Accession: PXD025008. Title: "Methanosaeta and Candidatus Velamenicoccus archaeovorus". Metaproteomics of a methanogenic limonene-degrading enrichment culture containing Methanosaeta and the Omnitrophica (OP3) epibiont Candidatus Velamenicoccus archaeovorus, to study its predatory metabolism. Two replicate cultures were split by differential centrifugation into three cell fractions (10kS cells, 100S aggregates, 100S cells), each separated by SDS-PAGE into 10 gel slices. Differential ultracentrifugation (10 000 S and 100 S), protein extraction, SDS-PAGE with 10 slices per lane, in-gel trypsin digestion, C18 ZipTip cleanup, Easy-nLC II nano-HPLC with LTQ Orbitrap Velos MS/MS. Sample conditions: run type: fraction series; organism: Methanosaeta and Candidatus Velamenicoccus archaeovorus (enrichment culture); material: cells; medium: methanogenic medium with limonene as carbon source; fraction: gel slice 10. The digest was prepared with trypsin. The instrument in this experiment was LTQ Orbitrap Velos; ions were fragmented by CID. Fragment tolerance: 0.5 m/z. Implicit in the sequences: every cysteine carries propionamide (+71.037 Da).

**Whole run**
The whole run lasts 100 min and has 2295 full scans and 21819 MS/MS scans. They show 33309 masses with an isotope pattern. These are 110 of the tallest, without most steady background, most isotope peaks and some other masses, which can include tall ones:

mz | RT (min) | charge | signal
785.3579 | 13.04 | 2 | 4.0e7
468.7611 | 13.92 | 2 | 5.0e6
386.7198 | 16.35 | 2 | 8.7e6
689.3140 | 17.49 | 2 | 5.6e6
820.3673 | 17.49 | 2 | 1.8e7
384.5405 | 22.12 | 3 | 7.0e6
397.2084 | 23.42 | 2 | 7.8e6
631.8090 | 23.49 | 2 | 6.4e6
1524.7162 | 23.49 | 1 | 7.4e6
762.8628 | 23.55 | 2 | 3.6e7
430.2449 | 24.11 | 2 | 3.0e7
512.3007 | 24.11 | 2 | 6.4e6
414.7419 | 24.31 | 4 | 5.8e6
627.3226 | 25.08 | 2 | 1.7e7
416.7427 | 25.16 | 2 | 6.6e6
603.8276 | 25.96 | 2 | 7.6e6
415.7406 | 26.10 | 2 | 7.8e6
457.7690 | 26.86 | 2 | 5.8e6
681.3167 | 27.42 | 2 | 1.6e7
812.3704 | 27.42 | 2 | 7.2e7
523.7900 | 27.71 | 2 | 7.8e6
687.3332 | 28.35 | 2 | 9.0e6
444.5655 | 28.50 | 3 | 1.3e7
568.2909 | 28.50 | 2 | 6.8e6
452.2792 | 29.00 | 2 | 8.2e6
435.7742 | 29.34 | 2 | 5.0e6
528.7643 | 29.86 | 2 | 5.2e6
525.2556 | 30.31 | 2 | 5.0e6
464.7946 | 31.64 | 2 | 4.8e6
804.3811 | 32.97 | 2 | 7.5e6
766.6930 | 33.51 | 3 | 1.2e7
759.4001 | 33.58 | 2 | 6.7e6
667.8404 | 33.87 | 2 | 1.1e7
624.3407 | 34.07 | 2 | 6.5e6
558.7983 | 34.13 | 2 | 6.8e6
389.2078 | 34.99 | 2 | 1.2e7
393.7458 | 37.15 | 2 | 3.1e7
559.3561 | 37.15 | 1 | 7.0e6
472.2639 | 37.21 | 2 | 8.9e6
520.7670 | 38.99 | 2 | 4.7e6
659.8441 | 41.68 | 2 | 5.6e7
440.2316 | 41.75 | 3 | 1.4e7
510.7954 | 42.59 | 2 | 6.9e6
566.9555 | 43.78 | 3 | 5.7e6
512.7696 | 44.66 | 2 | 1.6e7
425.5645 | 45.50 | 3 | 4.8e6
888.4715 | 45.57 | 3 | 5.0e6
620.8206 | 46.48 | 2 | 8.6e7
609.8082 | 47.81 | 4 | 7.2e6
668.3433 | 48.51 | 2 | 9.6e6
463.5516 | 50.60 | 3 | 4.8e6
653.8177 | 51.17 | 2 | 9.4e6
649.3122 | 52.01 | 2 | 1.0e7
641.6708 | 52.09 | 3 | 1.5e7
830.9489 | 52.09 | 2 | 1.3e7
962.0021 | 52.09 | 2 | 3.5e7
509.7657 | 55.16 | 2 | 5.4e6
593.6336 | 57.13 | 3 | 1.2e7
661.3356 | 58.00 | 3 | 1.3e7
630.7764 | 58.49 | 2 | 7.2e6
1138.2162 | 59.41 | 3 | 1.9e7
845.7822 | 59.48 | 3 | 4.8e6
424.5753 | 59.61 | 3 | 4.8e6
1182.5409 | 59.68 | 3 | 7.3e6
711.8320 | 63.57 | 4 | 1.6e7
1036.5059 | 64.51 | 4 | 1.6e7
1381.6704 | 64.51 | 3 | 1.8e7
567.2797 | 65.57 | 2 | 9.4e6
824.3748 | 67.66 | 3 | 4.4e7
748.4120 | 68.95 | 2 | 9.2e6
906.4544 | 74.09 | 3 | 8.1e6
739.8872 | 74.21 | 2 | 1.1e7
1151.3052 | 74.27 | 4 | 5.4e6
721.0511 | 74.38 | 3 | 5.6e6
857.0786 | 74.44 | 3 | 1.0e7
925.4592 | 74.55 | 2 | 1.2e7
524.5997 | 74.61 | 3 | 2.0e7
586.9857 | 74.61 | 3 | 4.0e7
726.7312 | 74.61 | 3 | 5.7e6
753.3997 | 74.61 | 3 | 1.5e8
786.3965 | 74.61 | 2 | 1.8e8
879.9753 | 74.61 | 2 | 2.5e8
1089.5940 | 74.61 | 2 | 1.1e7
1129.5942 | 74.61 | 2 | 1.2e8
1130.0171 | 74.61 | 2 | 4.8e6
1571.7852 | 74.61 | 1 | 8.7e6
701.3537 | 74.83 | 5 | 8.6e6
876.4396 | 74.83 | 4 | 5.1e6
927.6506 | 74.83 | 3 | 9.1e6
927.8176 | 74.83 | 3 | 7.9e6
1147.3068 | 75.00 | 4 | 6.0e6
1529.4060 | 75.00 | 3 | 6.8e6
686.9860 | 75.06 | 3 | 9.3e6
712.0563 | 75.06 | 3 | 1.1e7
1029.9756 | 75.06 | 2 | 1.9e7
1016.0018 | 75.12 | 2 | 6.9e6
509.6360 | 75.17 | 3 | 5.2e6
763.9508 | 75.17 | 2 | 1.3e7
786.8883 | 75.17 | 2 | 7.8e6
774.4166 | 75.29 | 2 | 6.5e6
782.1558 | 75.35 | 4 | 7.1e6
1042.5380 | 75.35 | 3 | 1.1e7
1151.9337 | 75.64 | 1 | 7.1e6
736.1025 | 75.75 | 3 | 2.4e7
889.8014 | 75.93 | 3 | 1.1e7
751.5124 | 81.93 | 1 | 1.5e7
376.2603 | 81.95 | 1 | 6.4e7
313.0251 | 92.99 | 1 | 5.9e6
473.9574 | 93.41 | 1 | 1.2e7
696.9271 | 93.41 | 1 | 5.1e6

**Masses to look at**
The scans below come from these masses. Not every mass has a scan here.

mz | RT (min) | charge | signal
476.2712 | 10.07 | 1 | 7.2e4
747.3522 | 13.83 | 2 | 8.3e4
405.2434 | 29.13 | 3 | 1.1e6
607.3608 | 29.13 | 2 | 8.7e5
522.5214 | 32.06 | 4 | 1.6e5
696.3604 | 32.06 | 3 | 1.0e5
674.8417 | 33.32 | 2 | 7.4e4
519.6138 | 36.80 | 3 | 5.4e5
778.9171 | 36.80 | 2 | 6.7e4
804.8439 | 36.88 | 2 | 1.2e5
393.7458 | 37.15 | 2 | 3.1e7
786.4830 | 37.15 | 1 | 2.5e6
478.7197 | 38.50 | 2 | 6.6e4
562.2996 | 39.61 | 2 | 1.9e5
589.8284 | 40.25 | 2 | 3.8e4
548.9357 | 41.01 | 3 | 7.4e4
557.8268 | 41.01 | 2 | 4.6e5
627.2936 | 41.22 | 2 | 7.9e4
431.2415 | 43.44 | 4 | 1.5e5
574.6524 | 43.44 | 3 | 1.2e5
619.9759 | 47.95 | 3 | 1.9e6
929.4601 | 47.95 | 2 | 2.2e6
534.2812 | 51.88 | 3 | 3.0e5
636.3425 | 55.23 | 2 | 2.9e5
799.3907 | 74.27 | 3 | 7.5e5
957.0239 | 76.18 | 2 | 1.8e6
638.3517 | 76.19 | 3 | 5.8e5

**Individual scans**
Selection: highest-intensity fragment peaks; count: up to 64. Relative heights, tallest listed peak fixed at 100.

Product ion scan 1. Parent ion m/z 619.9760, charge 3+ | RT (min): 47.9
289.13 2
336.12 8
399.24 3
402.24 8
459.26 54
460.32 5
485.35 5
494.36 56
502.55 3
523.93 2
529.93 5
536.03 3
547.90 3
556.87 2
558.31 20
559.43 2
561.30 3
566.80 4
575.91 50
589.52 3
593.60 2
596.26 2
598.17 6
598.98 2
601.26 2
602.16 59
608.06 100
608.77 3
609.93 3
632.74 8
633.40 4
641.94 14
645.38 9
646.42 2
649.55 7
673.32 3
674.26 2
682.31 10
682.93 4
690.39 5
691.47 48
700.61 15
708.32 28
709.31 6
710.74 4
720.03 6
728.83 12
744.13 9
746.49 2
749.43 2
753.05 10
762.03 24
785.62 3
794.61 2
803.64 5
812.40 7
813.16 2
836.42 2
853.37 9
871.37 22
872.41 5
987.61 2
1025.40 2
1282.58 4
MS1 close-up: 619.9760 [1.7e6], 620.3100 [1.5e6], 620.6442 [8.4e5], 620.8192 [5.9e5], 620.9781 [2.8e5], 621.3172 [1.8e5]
Proposed peptides:
1) AYTPQFYPGSTSVGINR [almost certain]
What each peak is: y2 = 289.13 | b3 = 336.12 | y3 = 402.24 | y4 = 459.26 | y4 isotope = 460.32 | y10++ = 494.36 | b10-H2O++ = 547.90 | b10++ = 556.87 | y5 = 558.31 | y5 isotope = 559.43 | b5 = 561.30 | y11-H2O++ = 566.80 | y11++ = 575.91 | b12-H2O++ = 641.94 | y6 = 645.38 | y6 isotope = 646.42 | y12++ = 649.55 | b6-H2O = 690.39 | b13-H2O++ = 691.47 | b13++ = 700.61 | b6 = 708.32 | b6 isotope = 709.31 | b14++ = 728.83 | y7 = 746.49 | y14-H2O++ = 753.05 | y14++ = 762.03 | y15++ = 812.40 | b7-H2O = 853.37 | b7 = 871.37 | b9 = 1025.40 | b12-H2O = 1282.58

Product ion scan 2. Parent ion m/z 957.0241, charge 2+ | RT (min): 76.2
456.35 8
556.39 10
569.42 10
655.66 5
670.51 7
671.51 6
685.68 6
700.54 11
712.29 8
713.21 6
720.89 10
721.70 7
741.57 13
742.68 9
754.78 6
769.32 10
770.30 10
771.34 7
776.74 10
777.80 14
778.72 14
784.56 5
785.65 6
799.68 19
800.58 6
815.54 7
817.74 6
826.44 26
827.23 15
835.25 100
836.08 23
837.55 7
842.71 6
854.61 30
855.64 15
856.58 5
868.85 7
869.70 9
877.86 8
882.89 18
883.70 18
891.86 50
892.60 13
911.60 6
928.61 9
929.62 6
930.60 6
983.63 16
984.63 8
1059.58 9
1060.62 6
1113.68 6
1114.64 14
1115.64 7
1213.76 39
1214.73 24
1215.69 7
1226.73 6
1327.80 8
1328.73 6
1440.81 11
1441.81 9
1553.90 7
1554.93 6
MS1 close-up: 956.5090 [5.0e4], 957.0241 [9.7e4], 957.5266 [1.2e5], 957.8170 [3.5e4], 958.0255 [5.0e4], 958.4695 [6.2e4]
Proposed peptides:
1) GKDAALNAIEMVNLLDII [almost certain]
What each peak is: y4-NH3 = 456.35 | b6 = 556.39 | y5-NH3 = 569.42 | b7 = 670.51 | y6 = 700.54 | b8 = 741.57 | y7 = 799.68 | y7 isotope = 800.58 | b16++ = 835.25 | b9-NH3 = 837.55 | b9 = 854.61 | b9 isotope = 855.64 | b17++ = 891.86 | y17++ = 928.61 | y8 = 930.60 | b10 = 983.63 | b10 isotope = 984.63 | y9 = 1059.58 | y9 isotope = 1060.62 | b11 = 1114.64 | b11 isotope = 1115.64 | b12 = 1213.76 | b12 isotope = 1214.73 | y11-NH3 = 1226.73 | b13 = 1327.80 | b13 isotope = 1328.73 | b14 = 1440.81 | b14 isotope = 1441.81 | b15 = 1553.90 | b15 isotope = 1554.93

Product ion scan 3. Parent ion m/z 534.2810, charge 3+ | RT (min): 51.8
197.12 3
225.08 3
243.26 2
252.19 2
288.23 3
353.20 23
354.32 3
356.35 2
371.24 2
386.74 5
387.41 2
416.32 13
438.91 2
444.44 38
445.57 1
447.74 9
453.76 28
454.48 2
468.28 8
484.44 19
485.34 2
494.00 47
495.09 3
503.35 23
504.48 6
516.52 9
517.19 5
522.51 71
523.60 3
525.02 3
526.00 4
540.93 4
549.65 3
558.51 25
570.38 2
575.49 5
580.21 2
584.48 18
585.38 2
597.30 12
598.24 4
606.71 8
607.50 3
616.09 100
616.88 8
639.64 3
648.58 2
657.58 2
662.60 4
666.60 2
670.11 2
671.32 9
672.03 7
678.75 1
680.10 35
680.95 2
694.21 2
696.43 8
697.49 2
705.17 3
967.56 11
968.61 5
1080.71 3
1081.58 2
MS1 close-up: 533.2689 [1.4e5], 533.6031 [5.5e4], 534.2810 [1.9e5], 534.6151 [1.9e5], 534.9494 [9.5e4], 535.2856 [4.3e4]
Proposed peptides:
1) ELQDEVDRLSQIR [almost certain]
What each peak is: b2-H2O = 225.08 | y2 = 288.23 | b3-H2O = 353.20 | b3-H2O isotope = 354.32 | b3 = 371.24 | y6++ = 386.74 | y3 = 416.32 | y7++ = 444.44 | y11-H2O+++ = 447.74 | y11+++ = 453.76 | b4-H2O = 468.28 | b8-H2O++ = 484.44 | y8++ = 494.00 | y4 = 503.35 | y4 isotope = 504.48 | y9++ = 558.51 | b10-H2O++ = 584.48 | b5-H2O = 597.30 | y10++ = 616.09 | b11++ = 657.58 | y11-H2O++ or y11-NH3++ = 671.32 | y11++ = 680.10 | b6-H2O = 696.43 | b6-H2O isotope = 697.49 | b8-H2O = 967.56 | b8-H2O isotope = 968.61

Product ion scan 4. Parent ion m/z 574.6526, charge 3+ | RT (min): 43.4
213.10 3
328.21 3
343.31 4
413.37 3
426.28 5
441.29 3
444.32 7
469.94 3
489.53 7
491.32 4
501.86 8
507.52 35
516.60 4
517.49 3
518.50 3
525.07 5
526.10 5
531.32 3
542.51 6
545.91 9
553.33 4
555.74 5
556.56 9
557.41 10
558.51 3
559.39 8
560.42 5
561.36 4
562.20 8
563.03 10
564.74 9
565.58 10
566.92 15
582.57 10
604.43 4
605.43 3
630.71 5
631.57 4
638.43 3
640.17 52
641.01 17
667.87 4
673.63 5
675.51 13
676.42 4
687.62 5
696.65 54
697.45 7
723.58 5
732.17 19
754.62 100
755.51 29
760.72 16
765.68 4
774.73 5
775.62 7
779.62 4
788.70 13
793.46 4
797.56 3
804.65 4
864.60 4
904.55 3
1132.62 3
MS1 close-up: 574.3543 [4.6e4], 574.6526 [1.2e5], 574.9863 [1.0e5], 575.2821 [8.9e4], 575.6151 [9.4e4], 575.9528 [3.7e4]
Proposed peptides:
1) SDKIDLYSDRGVLLK [highly likely]
2) SDKIDIYSDRGVLLK [less likely]
Mass alone cannot separate the I and L versions.
What each peak is for the leading candidate: b4-H2O = 426.28 | y13+++ = 507.52 | y14+++ = 545.91 | b5 = 559.39 | y10++ = 582.57 | y11++ = 640.17 | b12++ = 675.51 | y12++ = 696.65 | b13++ = 732.17 | y13++ = 760.72 | b14++ = 788.70

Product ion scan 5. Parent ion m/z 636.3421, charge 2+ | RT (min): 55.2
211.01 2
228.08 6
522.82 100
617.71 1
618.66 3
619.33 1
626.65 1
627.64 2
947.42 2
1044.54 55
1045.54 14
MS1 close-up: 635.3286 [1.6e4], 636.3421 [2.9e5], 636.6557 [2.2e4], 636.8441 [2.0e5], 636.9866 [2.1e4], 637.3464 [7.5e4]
Proposed peptides:
1) VQPPVWAEFAK [about even]
What each peak is: b2-NH3 = 211.01 | b2 = 228.08 | y9++ = 522.82 | y9 = 1044.54 | y9 isotope = 1045.54

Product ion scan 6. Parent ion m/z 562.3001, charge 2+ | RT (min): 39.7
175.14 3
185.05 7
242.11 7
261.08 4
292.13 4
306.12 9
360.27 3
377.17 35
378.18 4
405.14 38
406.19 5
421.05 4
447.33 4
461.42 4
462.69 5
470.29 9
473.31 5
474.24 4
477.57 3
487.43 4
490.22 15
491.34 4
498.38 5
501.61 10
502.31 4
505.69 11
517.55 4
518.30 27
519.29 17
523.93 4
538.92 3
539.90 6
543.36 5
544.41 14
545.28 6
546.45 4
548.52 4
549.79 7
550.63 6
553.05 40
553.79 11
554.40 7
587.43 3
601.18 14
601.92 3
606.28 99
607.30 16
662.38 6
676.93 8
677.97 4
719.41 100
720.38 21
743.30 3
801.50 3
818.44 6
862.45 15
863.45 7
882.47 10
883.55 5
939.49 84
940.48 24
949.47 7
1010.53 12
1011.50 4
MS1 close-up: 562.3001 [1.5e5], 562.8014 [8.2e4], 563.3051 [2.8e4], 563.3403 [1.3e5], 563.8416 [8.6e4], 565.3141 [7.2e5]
Proposed peptides:
1) IAGYISNVMR [almost certain]
What each peak is: y1 = 175.14 | b2 = 185.05 | b3 = 242.11 | y2 = 306.12 | a4 = 377.17 | y3 or b4 = 405.14 | y8++ = 470.29 | y4-NH3 = 502.31 | y9++ = 505.69 | b5 = 518.30 | y4 = 519.29 | parent-H2O++ = 553.05 | y5 = 606.28 | y5 isotope = 607.30 | y6 = 719.41 | y6 isotope = 720.38 | b8-NH3 = 801.50 | b8 = 818.44 | y7 = 882.47 | y7 isotope = 883.55 | y8 = 939.49 | y8 isotope = 940.48 | b9 = 949.47 | y9 = 1010.53 | y9 isotope = 1011.50

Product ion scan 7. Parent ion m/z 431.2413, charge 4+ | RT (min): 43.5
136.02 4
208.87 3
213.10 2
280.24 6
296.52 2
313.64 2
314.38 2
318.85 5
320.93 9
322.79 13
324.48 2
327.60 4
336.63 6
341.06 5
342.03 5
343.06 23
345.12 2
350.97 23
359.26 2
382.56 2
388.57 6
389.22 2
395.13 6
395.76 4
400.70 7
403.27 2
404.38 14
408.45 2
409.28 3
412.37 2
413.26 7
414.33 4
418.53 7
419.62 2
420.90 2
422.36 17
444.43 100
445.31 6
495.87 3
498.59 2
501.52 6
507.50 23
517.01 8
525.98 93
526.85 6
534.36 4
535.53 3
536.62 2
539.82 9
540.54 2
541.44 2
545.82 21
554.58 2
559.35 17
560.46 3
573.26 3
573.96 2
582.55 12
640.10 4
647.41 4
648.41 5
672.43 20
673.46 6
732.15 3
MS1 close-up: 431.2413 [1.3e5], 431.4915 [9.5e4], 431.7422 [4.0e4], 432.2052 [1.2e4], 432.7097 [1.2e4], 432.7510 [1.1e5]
The same neutral mass as scan 4, in a different charge state and at about the same time. The peaks in common include that scan's b5, y10++, y13+++ and y14+++.
Proposed peptides:
1) SDKIDLYSDRGVLLK [highly likely]
2) SDKIDIYSDRGVLLK [less likely]
Mass alone cannot separate the I and L versions.
What each peak is for the leading candidate: y9+++ = 350.97 | y8++ or b4 = 444.43 | y13+++ = 507.50 | y9-H2O++ = 517.01 | y9++ = 525.98 | y14+++ = 545.82 | b5 = 559.35 | b5 isotope = 560.46 | y10++ = 582.55 | b6 = 672.43 | b6 isotope = 673.46

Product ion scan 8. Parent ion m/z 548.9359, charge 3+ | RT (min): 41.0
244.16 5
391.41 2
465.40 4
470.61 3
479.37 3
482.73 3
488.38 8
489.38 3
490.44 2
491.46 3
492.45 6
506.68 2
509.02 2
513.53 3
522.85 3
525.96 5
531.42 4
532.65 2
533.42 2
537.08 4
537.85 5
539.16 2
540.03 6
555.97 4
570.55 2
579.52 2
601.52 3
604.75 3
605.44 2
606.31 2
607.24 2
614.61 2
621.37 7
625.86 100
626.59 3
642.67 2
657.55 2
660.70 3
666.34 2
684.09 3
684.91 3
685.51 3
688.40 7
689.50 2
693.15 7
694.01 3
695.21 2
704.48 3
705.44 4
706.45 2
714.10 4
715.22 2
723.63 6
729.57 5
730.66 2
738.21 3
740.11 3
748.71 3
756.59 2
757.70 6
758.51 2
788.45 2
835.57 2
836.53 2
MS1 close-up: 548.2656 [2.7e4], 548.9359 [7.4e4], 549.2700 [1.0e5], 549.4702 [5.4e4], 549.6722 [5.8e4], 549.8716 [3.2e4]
Proposed peptides:
1) MEEKEYFSIAQAAK [almost certain]
What each peak is: y5 = 488.38 | y5 isotope = 489.38 | y7 = 688.40 | y7 isotope = 689.50 | y8 = 835.57

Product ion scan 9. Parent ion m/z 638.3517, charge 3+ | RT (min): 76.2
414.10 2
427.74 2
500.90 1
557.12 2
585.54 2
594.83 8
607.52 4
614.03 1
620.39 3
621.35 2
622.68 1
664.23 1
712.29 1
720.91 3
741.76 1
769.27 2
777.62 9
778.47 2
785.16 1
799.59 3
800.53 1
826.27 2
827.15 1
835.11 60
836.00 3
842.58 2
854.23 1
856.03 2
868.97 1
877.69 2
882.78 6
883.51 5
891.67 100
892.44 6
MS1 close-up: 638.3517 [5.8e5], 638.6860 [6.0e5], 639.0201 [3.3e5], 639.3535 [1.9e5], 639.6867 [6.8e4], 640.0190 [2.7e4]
The same neutral mass as scan 2, in a different charge state and at about the same time. Recurring here: that scan's b16++, b17++ and y7.
Proposed peptides:
1) GKDAALNAIEMVNLLDII [almost certain]
What each peak is: b12++ = 607.52 | b14++ = 720.91 | b15++ = 777.62 | y7 = 799.59 | y7 isotope = 800.53 | b16++ = 835.11 | b17++ = 891.67

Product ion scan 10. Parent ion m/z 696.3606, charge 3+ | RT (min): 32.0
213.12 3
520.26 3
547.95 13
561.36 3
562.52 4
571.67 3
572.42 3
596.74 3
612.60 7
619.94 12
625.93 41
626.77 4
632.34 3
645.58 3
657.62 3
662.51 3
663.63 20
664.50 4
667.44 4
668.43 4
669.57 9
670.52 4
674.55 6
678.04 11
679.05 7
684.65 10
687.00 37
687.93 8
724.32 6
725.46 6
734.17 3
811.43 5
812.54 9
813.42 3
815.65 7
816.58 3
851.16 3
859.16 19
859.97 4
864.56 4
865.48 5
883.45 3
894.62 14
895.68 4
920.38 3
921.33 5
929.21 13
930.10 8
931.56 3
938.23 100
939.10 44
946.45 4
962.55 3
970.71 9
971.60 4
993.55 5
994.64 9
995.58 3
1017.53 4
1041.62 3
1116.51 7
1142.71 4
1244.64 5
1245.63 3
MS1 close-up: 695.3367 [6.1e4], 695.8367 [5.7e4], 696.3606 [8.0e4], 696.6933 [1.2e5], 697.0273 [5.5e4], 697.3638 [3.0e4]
Proposed peptides:
1) VLSASYKDEYGNDKASVLK [almost certain]
What each peak is: b2 = 213.12 | y10++ = 547.95 | y11++ = 612.60 | y17+++ = 625.93 | y6 = 645.58 | y18+++ = 663.63 | y12++ = 669.57 | y13++ = 734.17 | b15-H2O++ = 812.54 | y14++ = 815.65 | y15++ = 859.16 | b8 = 864.56 | y16++ = 894.62 | y17-H2O++ = 929.21 | y9 = 931.56 | y17++ = 938.23 | b18++ = 970.71 | b9 = 993.55 | y18++ = 994.64

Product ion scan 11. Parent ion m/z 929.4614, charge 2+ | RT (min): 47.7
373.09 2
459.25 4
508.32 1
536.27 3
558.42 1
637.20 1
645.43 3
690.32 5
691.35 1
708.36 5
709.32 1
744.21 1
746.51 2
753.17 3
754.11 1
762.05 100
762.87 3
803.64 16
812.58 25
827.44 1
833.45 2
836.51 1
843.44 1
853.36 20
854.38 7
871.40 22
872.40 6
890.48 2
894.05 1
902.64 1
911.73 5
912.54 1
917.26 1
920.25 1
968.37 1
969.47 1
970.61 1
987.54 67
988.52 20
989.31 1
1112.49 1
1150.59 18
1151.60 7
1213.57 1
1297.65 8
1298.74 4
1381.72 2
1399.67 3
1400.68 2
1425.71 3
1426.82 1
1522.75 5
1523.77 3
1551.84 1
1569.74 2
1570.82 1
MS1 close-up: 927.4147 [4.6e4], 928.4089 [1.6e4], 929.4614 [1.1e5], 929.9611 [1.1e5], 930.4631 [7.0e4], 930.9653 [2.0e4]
The same neutral mass as scan 1, at another charge and at about the same time. The peaks in common include that scan's b6, b7, y4, y6, y7, y14++ and y15++.
Proposed peptides:
1) AYTPQFYPGSTSVGINR [almost certain]
What each peak is: y4 = 459.25 | y6 = 645.43 | b6-H2O = 690.32 | b6 = 708.36 | b6 isotope = 709.32 | y7 = 746.51 | y14++ = 762.05 | y15-H2O++ = 803.64 | y15++ = 812.58 | b7-H2O = 853.36 | b7 = 871.40 | y10 = 987.54 | y10 isotope = 988.52 | b10 = 1112.49 | y11 = 1150.59 | y11 isotope = 1151.60 | b11 = 1213.57 | y12 = 1297.65 | y12 isotope = 1298.74 | b13 = 1399.67 | b13 isotope = 1400.68 | y13 = 1425.71 | y13 isotope = 1426.82 | y14 = 1522.75 | y14 isotope = 1523.77 | b15 = 1569.74 | b15 isotope = 1570.82

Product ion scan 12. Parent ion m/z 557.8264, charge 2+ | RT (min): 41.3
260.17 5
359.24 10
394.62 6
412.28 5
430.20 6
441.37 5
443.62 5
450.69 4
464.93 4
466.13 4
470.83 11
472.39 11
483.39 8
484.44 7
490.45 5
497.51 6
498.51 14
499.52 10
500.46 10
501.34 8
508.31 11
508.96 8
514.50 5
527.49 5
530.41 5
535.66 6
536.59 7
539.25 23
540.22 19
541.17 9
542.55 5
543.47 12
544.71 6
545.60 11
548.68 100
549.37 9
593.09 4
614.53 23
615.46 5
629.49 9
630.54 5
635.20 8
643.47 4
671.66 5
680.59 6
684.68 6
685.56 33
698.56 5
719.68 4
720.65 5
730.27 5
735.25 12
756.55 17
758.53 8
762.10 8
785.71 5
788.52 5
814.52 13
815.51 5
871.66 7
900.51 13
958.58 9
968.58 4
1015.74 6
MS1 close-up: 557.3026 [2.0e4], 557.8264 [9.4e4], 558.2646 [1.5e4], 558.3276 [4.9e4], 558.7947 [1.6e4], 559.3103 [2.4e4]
Proposed peptides:
1) NADEAIKILK [highly likely]
What each peak is: y2 = 260.17 | b4-H2O = 412.28 | b4 = 430.20 | parent-H2O++ = 548.68 | y5 = 614.53 | y5 isotope = 615.46 | y6 = 685.56 | y7 = 814.52 | y7 isotope = 815.51 | b9 = 968.58

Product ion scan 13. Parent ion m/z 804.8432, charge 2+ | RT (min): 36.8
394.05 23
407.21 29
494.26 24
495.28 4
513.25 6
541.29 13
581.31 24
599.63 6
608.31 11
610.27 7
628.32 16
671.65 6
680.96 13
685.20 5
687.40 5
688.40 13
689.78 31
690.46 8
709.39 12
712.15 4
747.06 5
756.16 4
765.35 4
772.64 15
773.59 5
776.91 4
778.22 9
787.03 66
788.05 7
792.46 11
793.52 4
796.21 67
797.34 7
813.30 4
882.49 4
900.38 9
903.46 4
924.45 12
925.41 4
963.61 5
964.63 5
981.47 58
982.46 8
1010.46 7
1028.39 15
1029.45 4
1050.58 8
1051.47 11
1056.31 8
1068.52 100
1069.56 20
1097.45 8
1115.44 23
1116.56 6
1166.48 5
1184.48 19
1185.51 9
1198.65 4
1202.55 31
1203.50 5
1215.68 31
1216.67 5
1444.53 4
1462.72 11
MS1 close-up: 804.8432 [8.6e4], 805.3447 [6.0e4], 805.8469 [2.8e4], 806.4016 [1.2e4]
Proposed peptides:
1) DDYFSGQSQSSPYK [almost certain]
What each peak is: b3 = 394.05 | y3 = 407.21 | y4 = 494.26 | y4 isotope = 495.28 | a4 = 513.25 | b4 = 541.29 | y5 = 581.31 | y11++ = 608.31 | b5-H2O = 610.27 | b5 = 628.32 | y12-H2O++ = 680.96 | b6 = 685.20 | y12++ = 689.78 | y6 = 709.39 | b7 = 813.30 | b8-H2O = 882.49 | b8 = 900.38 | y8 = 924.45 | y8 isotope = 925.41 | y9-H2O = 963.61 | y9 = 981.47 | y9 isotope = 982.46 | b9-H2O = 1010.46 | b9 = 1028.39 | b9 isotope = 1029.45 | y10-H2O = 1050.58 | y10-NH3 = 1051.47 | y10 = 1068.52 | y10 isotope = 1069.56 | b10-H2O = 1097.45 | b10 = 1115.44 | b10 isotope = 1116.56 | b11-H2O = 1184.48 | b11-H2O isotope = 1185.51 | y11-NH3 = 1198.65 | b11 = 1202.55 | b11 isotope = 1203.50 | y11 = 1215.68 | y11 isotope = 1216.67 | b13-H2O = 1444.53 | b13 = 1462.72

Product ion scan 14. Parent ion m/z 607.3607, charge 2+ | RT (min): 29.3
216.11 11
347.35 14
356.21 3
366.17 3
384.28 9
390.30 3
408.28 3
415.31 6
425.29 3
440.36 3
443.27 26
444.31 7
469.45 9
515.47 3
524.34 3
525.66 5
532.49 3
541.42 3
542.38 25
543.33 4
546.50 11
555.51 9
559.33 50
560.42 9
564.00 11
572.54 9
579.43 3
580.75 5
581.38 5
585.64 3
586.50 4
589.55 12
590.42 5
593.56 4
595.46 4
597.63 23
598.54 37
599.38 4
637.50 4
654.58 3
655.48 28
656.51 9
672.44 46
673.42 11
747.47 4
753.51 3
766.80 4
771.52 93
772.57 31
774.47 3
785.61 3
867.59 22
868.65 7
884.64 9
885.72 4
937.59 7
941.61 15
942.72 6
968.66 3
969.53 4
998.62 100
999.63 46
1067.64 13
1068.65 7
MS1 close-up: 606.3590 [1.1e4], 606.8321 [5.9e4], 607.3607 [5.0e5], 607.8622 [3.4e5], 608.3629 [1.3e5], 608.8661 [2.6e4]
Proposed peptides:
1) SKGGIVLPDTVK [almost certain]
What each peak is: b2 = 216.11 | y3 = 347.35 | a5 = 415.31 | b5-H2O = 425.29 | b5 = 443.27 | b6-H2O = 524.34 | y5-H2O = 541.42 | b6 = 542.38 | b6 isotope = 543.33 | y5 = 559.33 | y5 isotope = 560.42 | y11++ = 564.00 | parent-H2O++ = 598.54 | b7-H2O = 637.50 | b7 = 655.48 | b7 isotope = 656.51 | y6 = 672.44 | y6 isotope = 673.42 | y7-H2O = 753.51 | y7 = 771.52 | y7 isotope = 772.57 | b9 = 867.59 | b9 isotope = 868.65 | y8 = 884.64 | y8 isotope = 885.72 | y9 = 941.61 | y9 isotope = 942.72 | b10 = 968.66 | y10 = 998.62 | y10 isotope = 999.63 | b11 = 1067.64 | b11 isotope = 1068.65

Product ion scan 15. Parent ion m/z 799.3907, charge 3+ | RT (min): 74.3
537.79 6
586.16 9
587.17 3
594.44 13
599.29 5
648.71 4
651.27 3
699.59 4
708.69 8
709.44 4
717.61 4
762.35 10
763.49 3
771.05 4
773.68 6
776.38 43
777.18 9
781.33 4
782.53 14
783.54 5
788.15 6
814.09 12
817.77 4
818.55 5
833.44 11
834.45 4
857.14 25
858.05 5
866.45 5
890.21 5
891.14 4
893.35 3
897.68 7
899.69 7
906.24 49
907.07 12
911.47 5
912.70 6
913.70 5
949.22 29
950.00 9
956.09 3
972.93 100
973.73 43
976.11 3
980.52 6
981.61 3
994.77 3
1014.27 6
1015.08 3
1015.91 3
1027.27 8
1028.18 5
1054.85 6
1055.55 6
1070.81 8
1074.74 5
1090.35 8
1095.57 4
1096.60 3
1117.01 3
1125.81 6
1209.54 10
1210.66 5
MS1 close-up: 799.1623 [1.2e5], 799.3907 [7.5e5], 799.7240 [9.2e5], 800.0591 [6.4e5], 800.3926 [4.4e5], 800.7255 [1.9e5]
Proposed peptides:
1) RPSEIAEQYLNDFAYFYAAK [almost certain]
What each peak is: b10++ = 594.44 | y5 = 599.29 | y6 = 762.35 | y6 isotope = 763.49 | b13++ = 782.53 | y7 = 833.44 | y7 isotope = 834.45 | b8 = 911.47 | b16++ = 972.93 | y8 = 980.52 | y8 isotope = 981.61 | y9 = 1095.57 | y9 isotope = 1096.60 | y10 = 1209.54 | y10 isotope = 1210.66

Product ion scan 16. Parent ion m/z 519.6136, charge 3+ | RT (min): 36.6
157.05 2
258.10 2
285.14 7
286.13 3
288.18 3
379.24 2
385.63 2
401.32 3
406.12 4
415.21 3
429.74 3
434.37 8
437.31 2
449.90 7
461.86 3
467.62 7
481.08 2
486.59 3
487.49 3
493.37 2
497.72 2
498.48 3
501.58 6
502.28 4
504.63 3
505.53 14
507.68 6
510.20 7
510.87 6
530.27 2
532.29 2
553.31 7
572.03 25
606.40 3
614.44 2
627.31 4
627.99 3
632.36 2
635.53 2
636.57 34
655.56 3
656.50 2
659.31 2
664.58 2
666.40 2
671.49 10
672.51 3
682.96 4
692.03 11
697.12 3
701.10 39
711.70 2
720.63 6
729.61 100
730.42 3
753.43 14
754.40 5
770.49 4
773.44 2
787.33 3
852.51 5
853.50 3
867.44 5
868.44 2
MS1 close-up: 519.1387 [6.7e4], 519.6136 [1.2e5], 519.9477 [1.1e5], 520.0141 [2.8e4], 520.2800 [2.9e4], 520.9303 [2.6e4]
Proposed peptides:
1) VGEEDEKVGVNIIR [almost certain]
What each peak is: y2 = 288.18 | y3 = 401.32 | b4 = 415.21 | y8++ = 449.90 | y9-H2O++ = 505.53 | y10++ = 572.03 | y5 = 614.44 | y11++ = 636.57 | y6 = 671.49 | y6 isotope = 672.51 | b13++ or y12-H2O++ = 692.03 | y12++ = 701.10 | y13++ = 729.61 | y7-NH3 = 753.43 | y7-NH3 isotope = 754.40 | y7 = 770.49 | b7 = 787.33

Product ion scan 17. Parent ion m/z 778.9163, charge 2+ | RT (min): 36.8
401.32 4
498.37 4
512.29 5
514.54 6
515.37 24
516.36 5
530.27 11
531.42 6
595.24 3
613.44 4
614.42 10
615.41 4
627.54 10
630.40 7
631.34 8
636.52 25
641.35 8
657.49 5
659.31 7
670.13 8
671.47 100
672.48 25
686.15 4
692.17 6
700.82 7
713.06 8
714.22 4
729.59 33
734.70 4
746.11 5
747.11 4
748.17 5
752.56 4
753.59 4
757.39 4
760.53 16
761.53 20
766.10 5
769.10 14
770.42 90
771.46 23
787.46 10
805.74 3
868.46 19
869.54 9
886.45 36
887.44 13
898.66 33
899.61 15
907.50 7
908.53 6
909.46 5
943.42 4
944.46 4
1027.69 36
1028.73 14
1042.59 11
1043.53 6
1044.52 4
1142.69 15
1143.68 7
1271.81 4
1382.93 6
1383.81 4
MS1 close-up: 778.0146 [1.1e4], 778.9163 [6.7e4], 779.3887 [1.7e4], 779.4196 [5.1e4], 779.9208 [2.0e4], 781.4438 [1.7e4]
Same neutral mass as scan 16, at another charge and at about the same time. Recurring here: that scan's b7, y3, y5, y6, y11++ and y13++.
Proposed peptides:
1) VGEEDEKVGVNIIR [almost certain]
What each peak is: y3 = 401.32 | y4-NH3 = 498.37 | b5-H2O = 512.29 | y9++ = 514.54 | y4 = 515.37 | y4 isotope = 516.36 | b5 = 530.27 | y5 = 614.42 | y5 isotope = 615.41 | y11-H2O++ = 627.54 | a6 = 631.34 | y11++ = 636.52 | b6-H2O = 641.35 | b6 = 659.31 | y6 = 671.47 | y6 isotope = 672.48 | y13++ = 729.59 | y7-H2O = 752.56 | b7 = 787.46 | b8-H2O = 868.46 | b8-H2O isotope = 869.54 | b8 = 886.45 | b8 isotope = 887.44 | y8 = 898.66 | y8 isotope = 899.61 | b9 = 943.42 | y9 = 1027.69 | y9 isotope = 1028.73 | b10 = 1042.59 | b10 isotope = 1043.53 | y10 = 1142.69 | y10 isotope = 1143.68 | y11 = 1271.81

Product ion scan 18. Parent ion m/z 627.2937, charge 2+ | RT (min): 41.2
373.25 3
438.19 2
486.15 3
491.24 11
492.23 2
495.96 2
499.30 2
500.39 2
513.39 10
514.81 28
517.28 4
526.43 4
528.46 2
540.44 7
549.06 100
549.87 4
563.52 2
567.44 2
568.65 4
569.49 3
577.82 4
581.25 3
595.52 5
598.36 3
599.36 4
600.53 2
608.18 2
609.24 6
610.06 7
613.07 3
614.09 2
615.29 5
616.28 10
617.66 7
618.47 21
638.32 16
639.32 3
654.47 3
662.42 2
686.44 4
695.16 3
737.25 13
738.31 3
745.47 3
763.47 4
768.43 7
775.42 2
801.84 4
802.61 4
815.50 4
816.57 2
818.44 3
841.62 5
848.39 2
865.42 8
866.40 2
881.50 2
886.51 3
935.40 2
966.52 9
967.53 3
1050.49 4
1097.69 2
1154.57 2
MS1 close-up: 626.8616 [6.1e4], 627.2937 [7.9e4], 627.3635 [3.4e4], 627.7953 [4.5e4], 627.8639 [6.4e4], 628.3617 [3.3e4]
Proposed peptides:
1) VGMTQVFGDDGK [almost certain]
What each peak is: y5 = 491.24 | y5 isotope = 492.23 | b5-H2O = 499.30 | b5 = 517.28 | y10++ = 549.06 | y11++ = 577.82 | b6-H2O = 598.36 | b6-NH3 = 599.36 | b6-NH3 isotope = 600.53 | b6 = 616.28 | parent-H2O++ = 618.47 | y6 = 638.32 | y6 isotope = 639.32 | y7 = 737.25 | y7 isotope = 738.31 | b7-H2O = 745.47 | b7 = 763.47 | y8-NH3 = 848.39 | y8 = 865.42 | y8 isotope = 866.40 | b9 = 935.40 | y9 = 966.52 | y9 isotope = 967.53 | b10 = 1050.49 | y11 = 1154.57

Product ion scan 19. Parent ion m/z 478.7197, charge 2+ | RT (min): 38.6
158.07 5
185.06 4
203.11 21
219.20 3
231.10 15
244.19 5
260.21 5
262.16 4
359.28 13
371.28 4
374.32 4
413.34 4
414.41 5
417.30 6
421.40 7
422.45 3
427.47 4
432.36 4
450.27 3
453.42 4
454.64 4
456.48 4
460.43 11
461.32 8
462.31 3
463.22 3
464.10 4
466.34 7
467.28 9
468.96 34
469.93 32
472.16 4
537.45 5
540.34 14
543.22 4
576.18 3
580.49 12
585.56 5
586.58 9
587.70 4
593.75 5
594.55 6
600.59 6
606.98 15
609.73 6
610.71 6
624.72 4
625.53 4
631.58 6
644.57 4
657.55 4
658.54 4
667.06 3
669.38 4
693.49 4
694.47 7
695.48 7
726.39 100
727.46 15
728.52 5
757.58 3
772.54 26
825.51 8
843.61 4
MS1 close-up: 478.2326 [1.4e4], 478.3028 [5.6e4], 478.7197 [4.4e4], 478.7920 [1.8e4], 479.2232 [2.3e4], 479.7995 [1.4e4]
Proposed peptides:
1) MVGESMFR [almost certain]
What each peak is: a2 = 203.11 | b2 = 231.10 | a3 = 260.21 | b4 = 417.30 | y3 = 453.42 | y4 = 540.34 | y5 = 669.38 | y6 = 726.39 | y6 isotope = 727.46 | y7 = 825.51

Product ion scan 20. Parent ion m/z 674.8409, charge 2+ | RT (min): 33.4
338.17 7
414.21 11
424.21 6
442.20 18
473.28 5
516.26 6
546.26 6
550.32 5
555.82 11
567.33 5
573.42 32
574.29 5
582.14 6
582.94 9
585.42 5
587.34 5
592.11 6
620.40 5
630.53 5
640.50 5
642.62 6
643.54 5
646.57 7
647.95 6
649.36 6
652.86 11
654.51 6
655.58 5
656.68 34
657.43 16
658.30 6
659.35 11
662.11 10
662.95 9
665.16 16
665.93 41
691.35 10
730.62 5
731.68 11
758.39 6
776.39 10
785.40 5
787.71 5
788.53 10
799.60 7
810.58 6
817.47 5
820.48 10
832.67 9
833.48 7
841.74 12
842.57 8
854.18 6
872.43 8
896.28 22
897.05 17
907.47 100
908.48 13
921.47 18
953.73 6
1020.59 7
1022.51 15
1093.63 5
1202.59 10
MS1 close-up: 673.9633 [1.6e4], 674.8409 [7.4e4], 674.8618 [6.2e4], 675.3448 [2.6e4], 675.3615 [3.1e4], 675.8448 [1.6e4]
Proposed peptides:
1) SEM[Oxidation]LSIVGPSGAGK [highly likely]
What each peak is: y6 = 516.26 | b5-H2O = 546.26 | y7 = 573.42 | y7 isotope = 574.29 | a6 = 649.36 | y8-H2O = 654.51 | b6-H2O = 659.35 | parent-H2O++ = 665.93 | b7-H2O = 758.39 | b7 = 776.39 | y9 = 785.40 | y10 = 872.43 | b13 = 1202.59

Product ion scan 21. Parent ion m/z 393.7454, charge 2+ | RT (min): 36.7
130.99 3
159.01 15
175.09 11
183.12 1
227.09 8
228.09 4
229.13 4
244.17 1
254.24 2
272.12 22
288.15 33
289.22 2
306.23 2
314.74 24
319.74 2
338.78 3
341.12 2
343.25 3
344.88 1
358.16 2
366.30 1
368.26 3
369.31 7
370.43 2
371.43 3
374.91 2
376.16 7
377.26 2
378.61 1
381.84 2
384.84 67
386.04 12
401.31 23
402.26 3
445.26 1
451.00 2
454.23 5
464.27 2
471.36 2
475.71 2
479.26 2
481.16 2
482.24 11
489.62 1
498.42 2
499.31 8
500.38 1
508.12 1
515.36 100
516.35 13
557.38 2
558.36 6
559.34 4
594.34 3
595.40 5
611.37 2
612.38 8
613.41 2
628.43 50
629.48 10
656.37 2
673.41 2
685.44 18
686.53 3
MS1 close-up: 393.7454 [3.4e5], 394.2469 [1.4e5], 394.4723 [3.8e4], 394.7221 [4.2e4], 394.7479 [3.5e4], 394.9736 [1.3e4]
Proposed peptides:
1) TGLNLLR [almost certain]
What each peak is: a2 = 130.99 | b2 = 159.01 | y1 = 175.09 | b3 = 272.12 | y2 = 288.15 | y5++ = 314.74 | y6++ = 343.25 | b4-H2O = 368.26 | parent-H2O++ = 384.84 | y3 = 401.31 | y3 isotope = 402.26 | b5-NH3 = 482.24 | b5 = 499.31 | b5 isotope = 500.38 | y4 = 515.36 | y4 isotope = 516.35 | b6-H2O = 594.34 | b6-NH3 = 595.40 | y5-NH3 = 611.37 | b6 = 612.38 | b6 isotope = 613.41 | y5 = 628.43 | y5 isotope = 629.48 | y6 = 685.44 | y6 isotope = 686.53

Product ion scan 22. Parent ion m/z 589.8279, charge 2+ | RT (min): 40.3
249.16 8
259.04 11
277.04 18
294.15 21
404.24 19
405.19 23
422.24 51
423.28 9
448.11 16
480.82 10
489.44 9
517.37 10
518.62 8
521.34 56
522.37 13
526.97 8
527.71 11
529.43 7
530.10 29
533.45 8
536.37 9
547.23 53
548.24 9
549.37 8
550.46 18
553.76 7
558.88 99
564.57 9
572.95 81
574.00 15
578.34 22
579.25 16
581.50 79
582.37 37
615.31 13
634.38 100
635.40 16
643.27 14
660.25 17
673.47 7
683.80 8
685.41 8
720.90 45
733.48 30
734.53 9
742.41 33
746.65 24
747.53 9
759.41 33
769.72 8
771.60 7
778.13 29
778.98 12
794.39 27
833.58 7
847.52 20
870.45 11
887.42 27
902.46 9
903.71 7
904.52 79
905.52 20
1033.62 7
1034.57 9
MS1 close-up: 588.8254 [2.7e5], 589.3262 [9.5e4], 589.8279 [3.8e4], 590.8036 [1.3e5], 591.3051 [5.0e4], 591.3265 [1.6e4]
Proposed peptides: no confident match

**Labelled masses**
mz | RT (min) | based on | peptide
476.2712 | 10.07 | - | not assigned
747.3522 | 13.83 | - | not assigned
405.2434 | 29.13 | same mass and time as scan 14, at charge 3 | SKGGIVLPDTVK
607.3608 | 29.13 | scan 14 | SKGGIVLPDTVK
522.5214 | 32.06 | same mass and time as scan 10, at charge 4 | VLSASYKDEYGNDKASVLK
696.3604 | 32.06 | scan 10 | VLSASYKDEYGNDKASVLK
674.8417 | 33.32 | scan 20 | SEM[Oxidation]LSIVGPSGAGK
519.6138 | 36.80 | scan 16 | VGEEDEKVGVNIIR
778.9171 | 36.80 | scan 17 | VGEEDEKVGVNIIR
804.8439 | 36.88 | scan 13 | DDYFSGQSQSSPYK
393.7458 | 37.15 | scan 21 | TGLNLLR
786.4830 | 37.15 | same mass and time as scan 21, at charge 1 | TGLNLLR
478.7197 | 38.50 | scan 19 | MVGESMFR
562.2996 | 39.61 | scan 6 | IAGYISNVMR
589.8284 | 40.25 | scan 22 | not assigned
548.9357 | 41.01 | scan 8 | MEEKEYFSIAQAAK
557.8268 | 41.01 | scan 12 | NADEAIKILK
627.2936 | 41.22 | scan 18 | VGMTQVFGDDGK
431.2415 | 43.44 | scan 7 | SDKIDLYSDRGVLLK
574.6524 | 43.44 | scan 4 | SDKIDLYSDRGVLLK
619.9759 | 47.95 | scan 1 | AYTPQFYPGSTSVGINR
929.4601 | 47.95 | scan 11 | AYTPQFYPGSTSVGINR
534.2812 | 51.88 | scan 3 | ELQDEVDRLSQIR
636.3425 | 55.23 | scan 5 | VQPPVWAEFAK (uncertain)
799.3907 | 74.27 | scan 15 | RPSEIAEQYLNDFAYFYAAK
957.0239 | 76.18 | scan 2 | GKDAALNAIEMVNLLDII
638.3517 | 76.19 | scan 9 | GKDAALNAIEMVNLLDII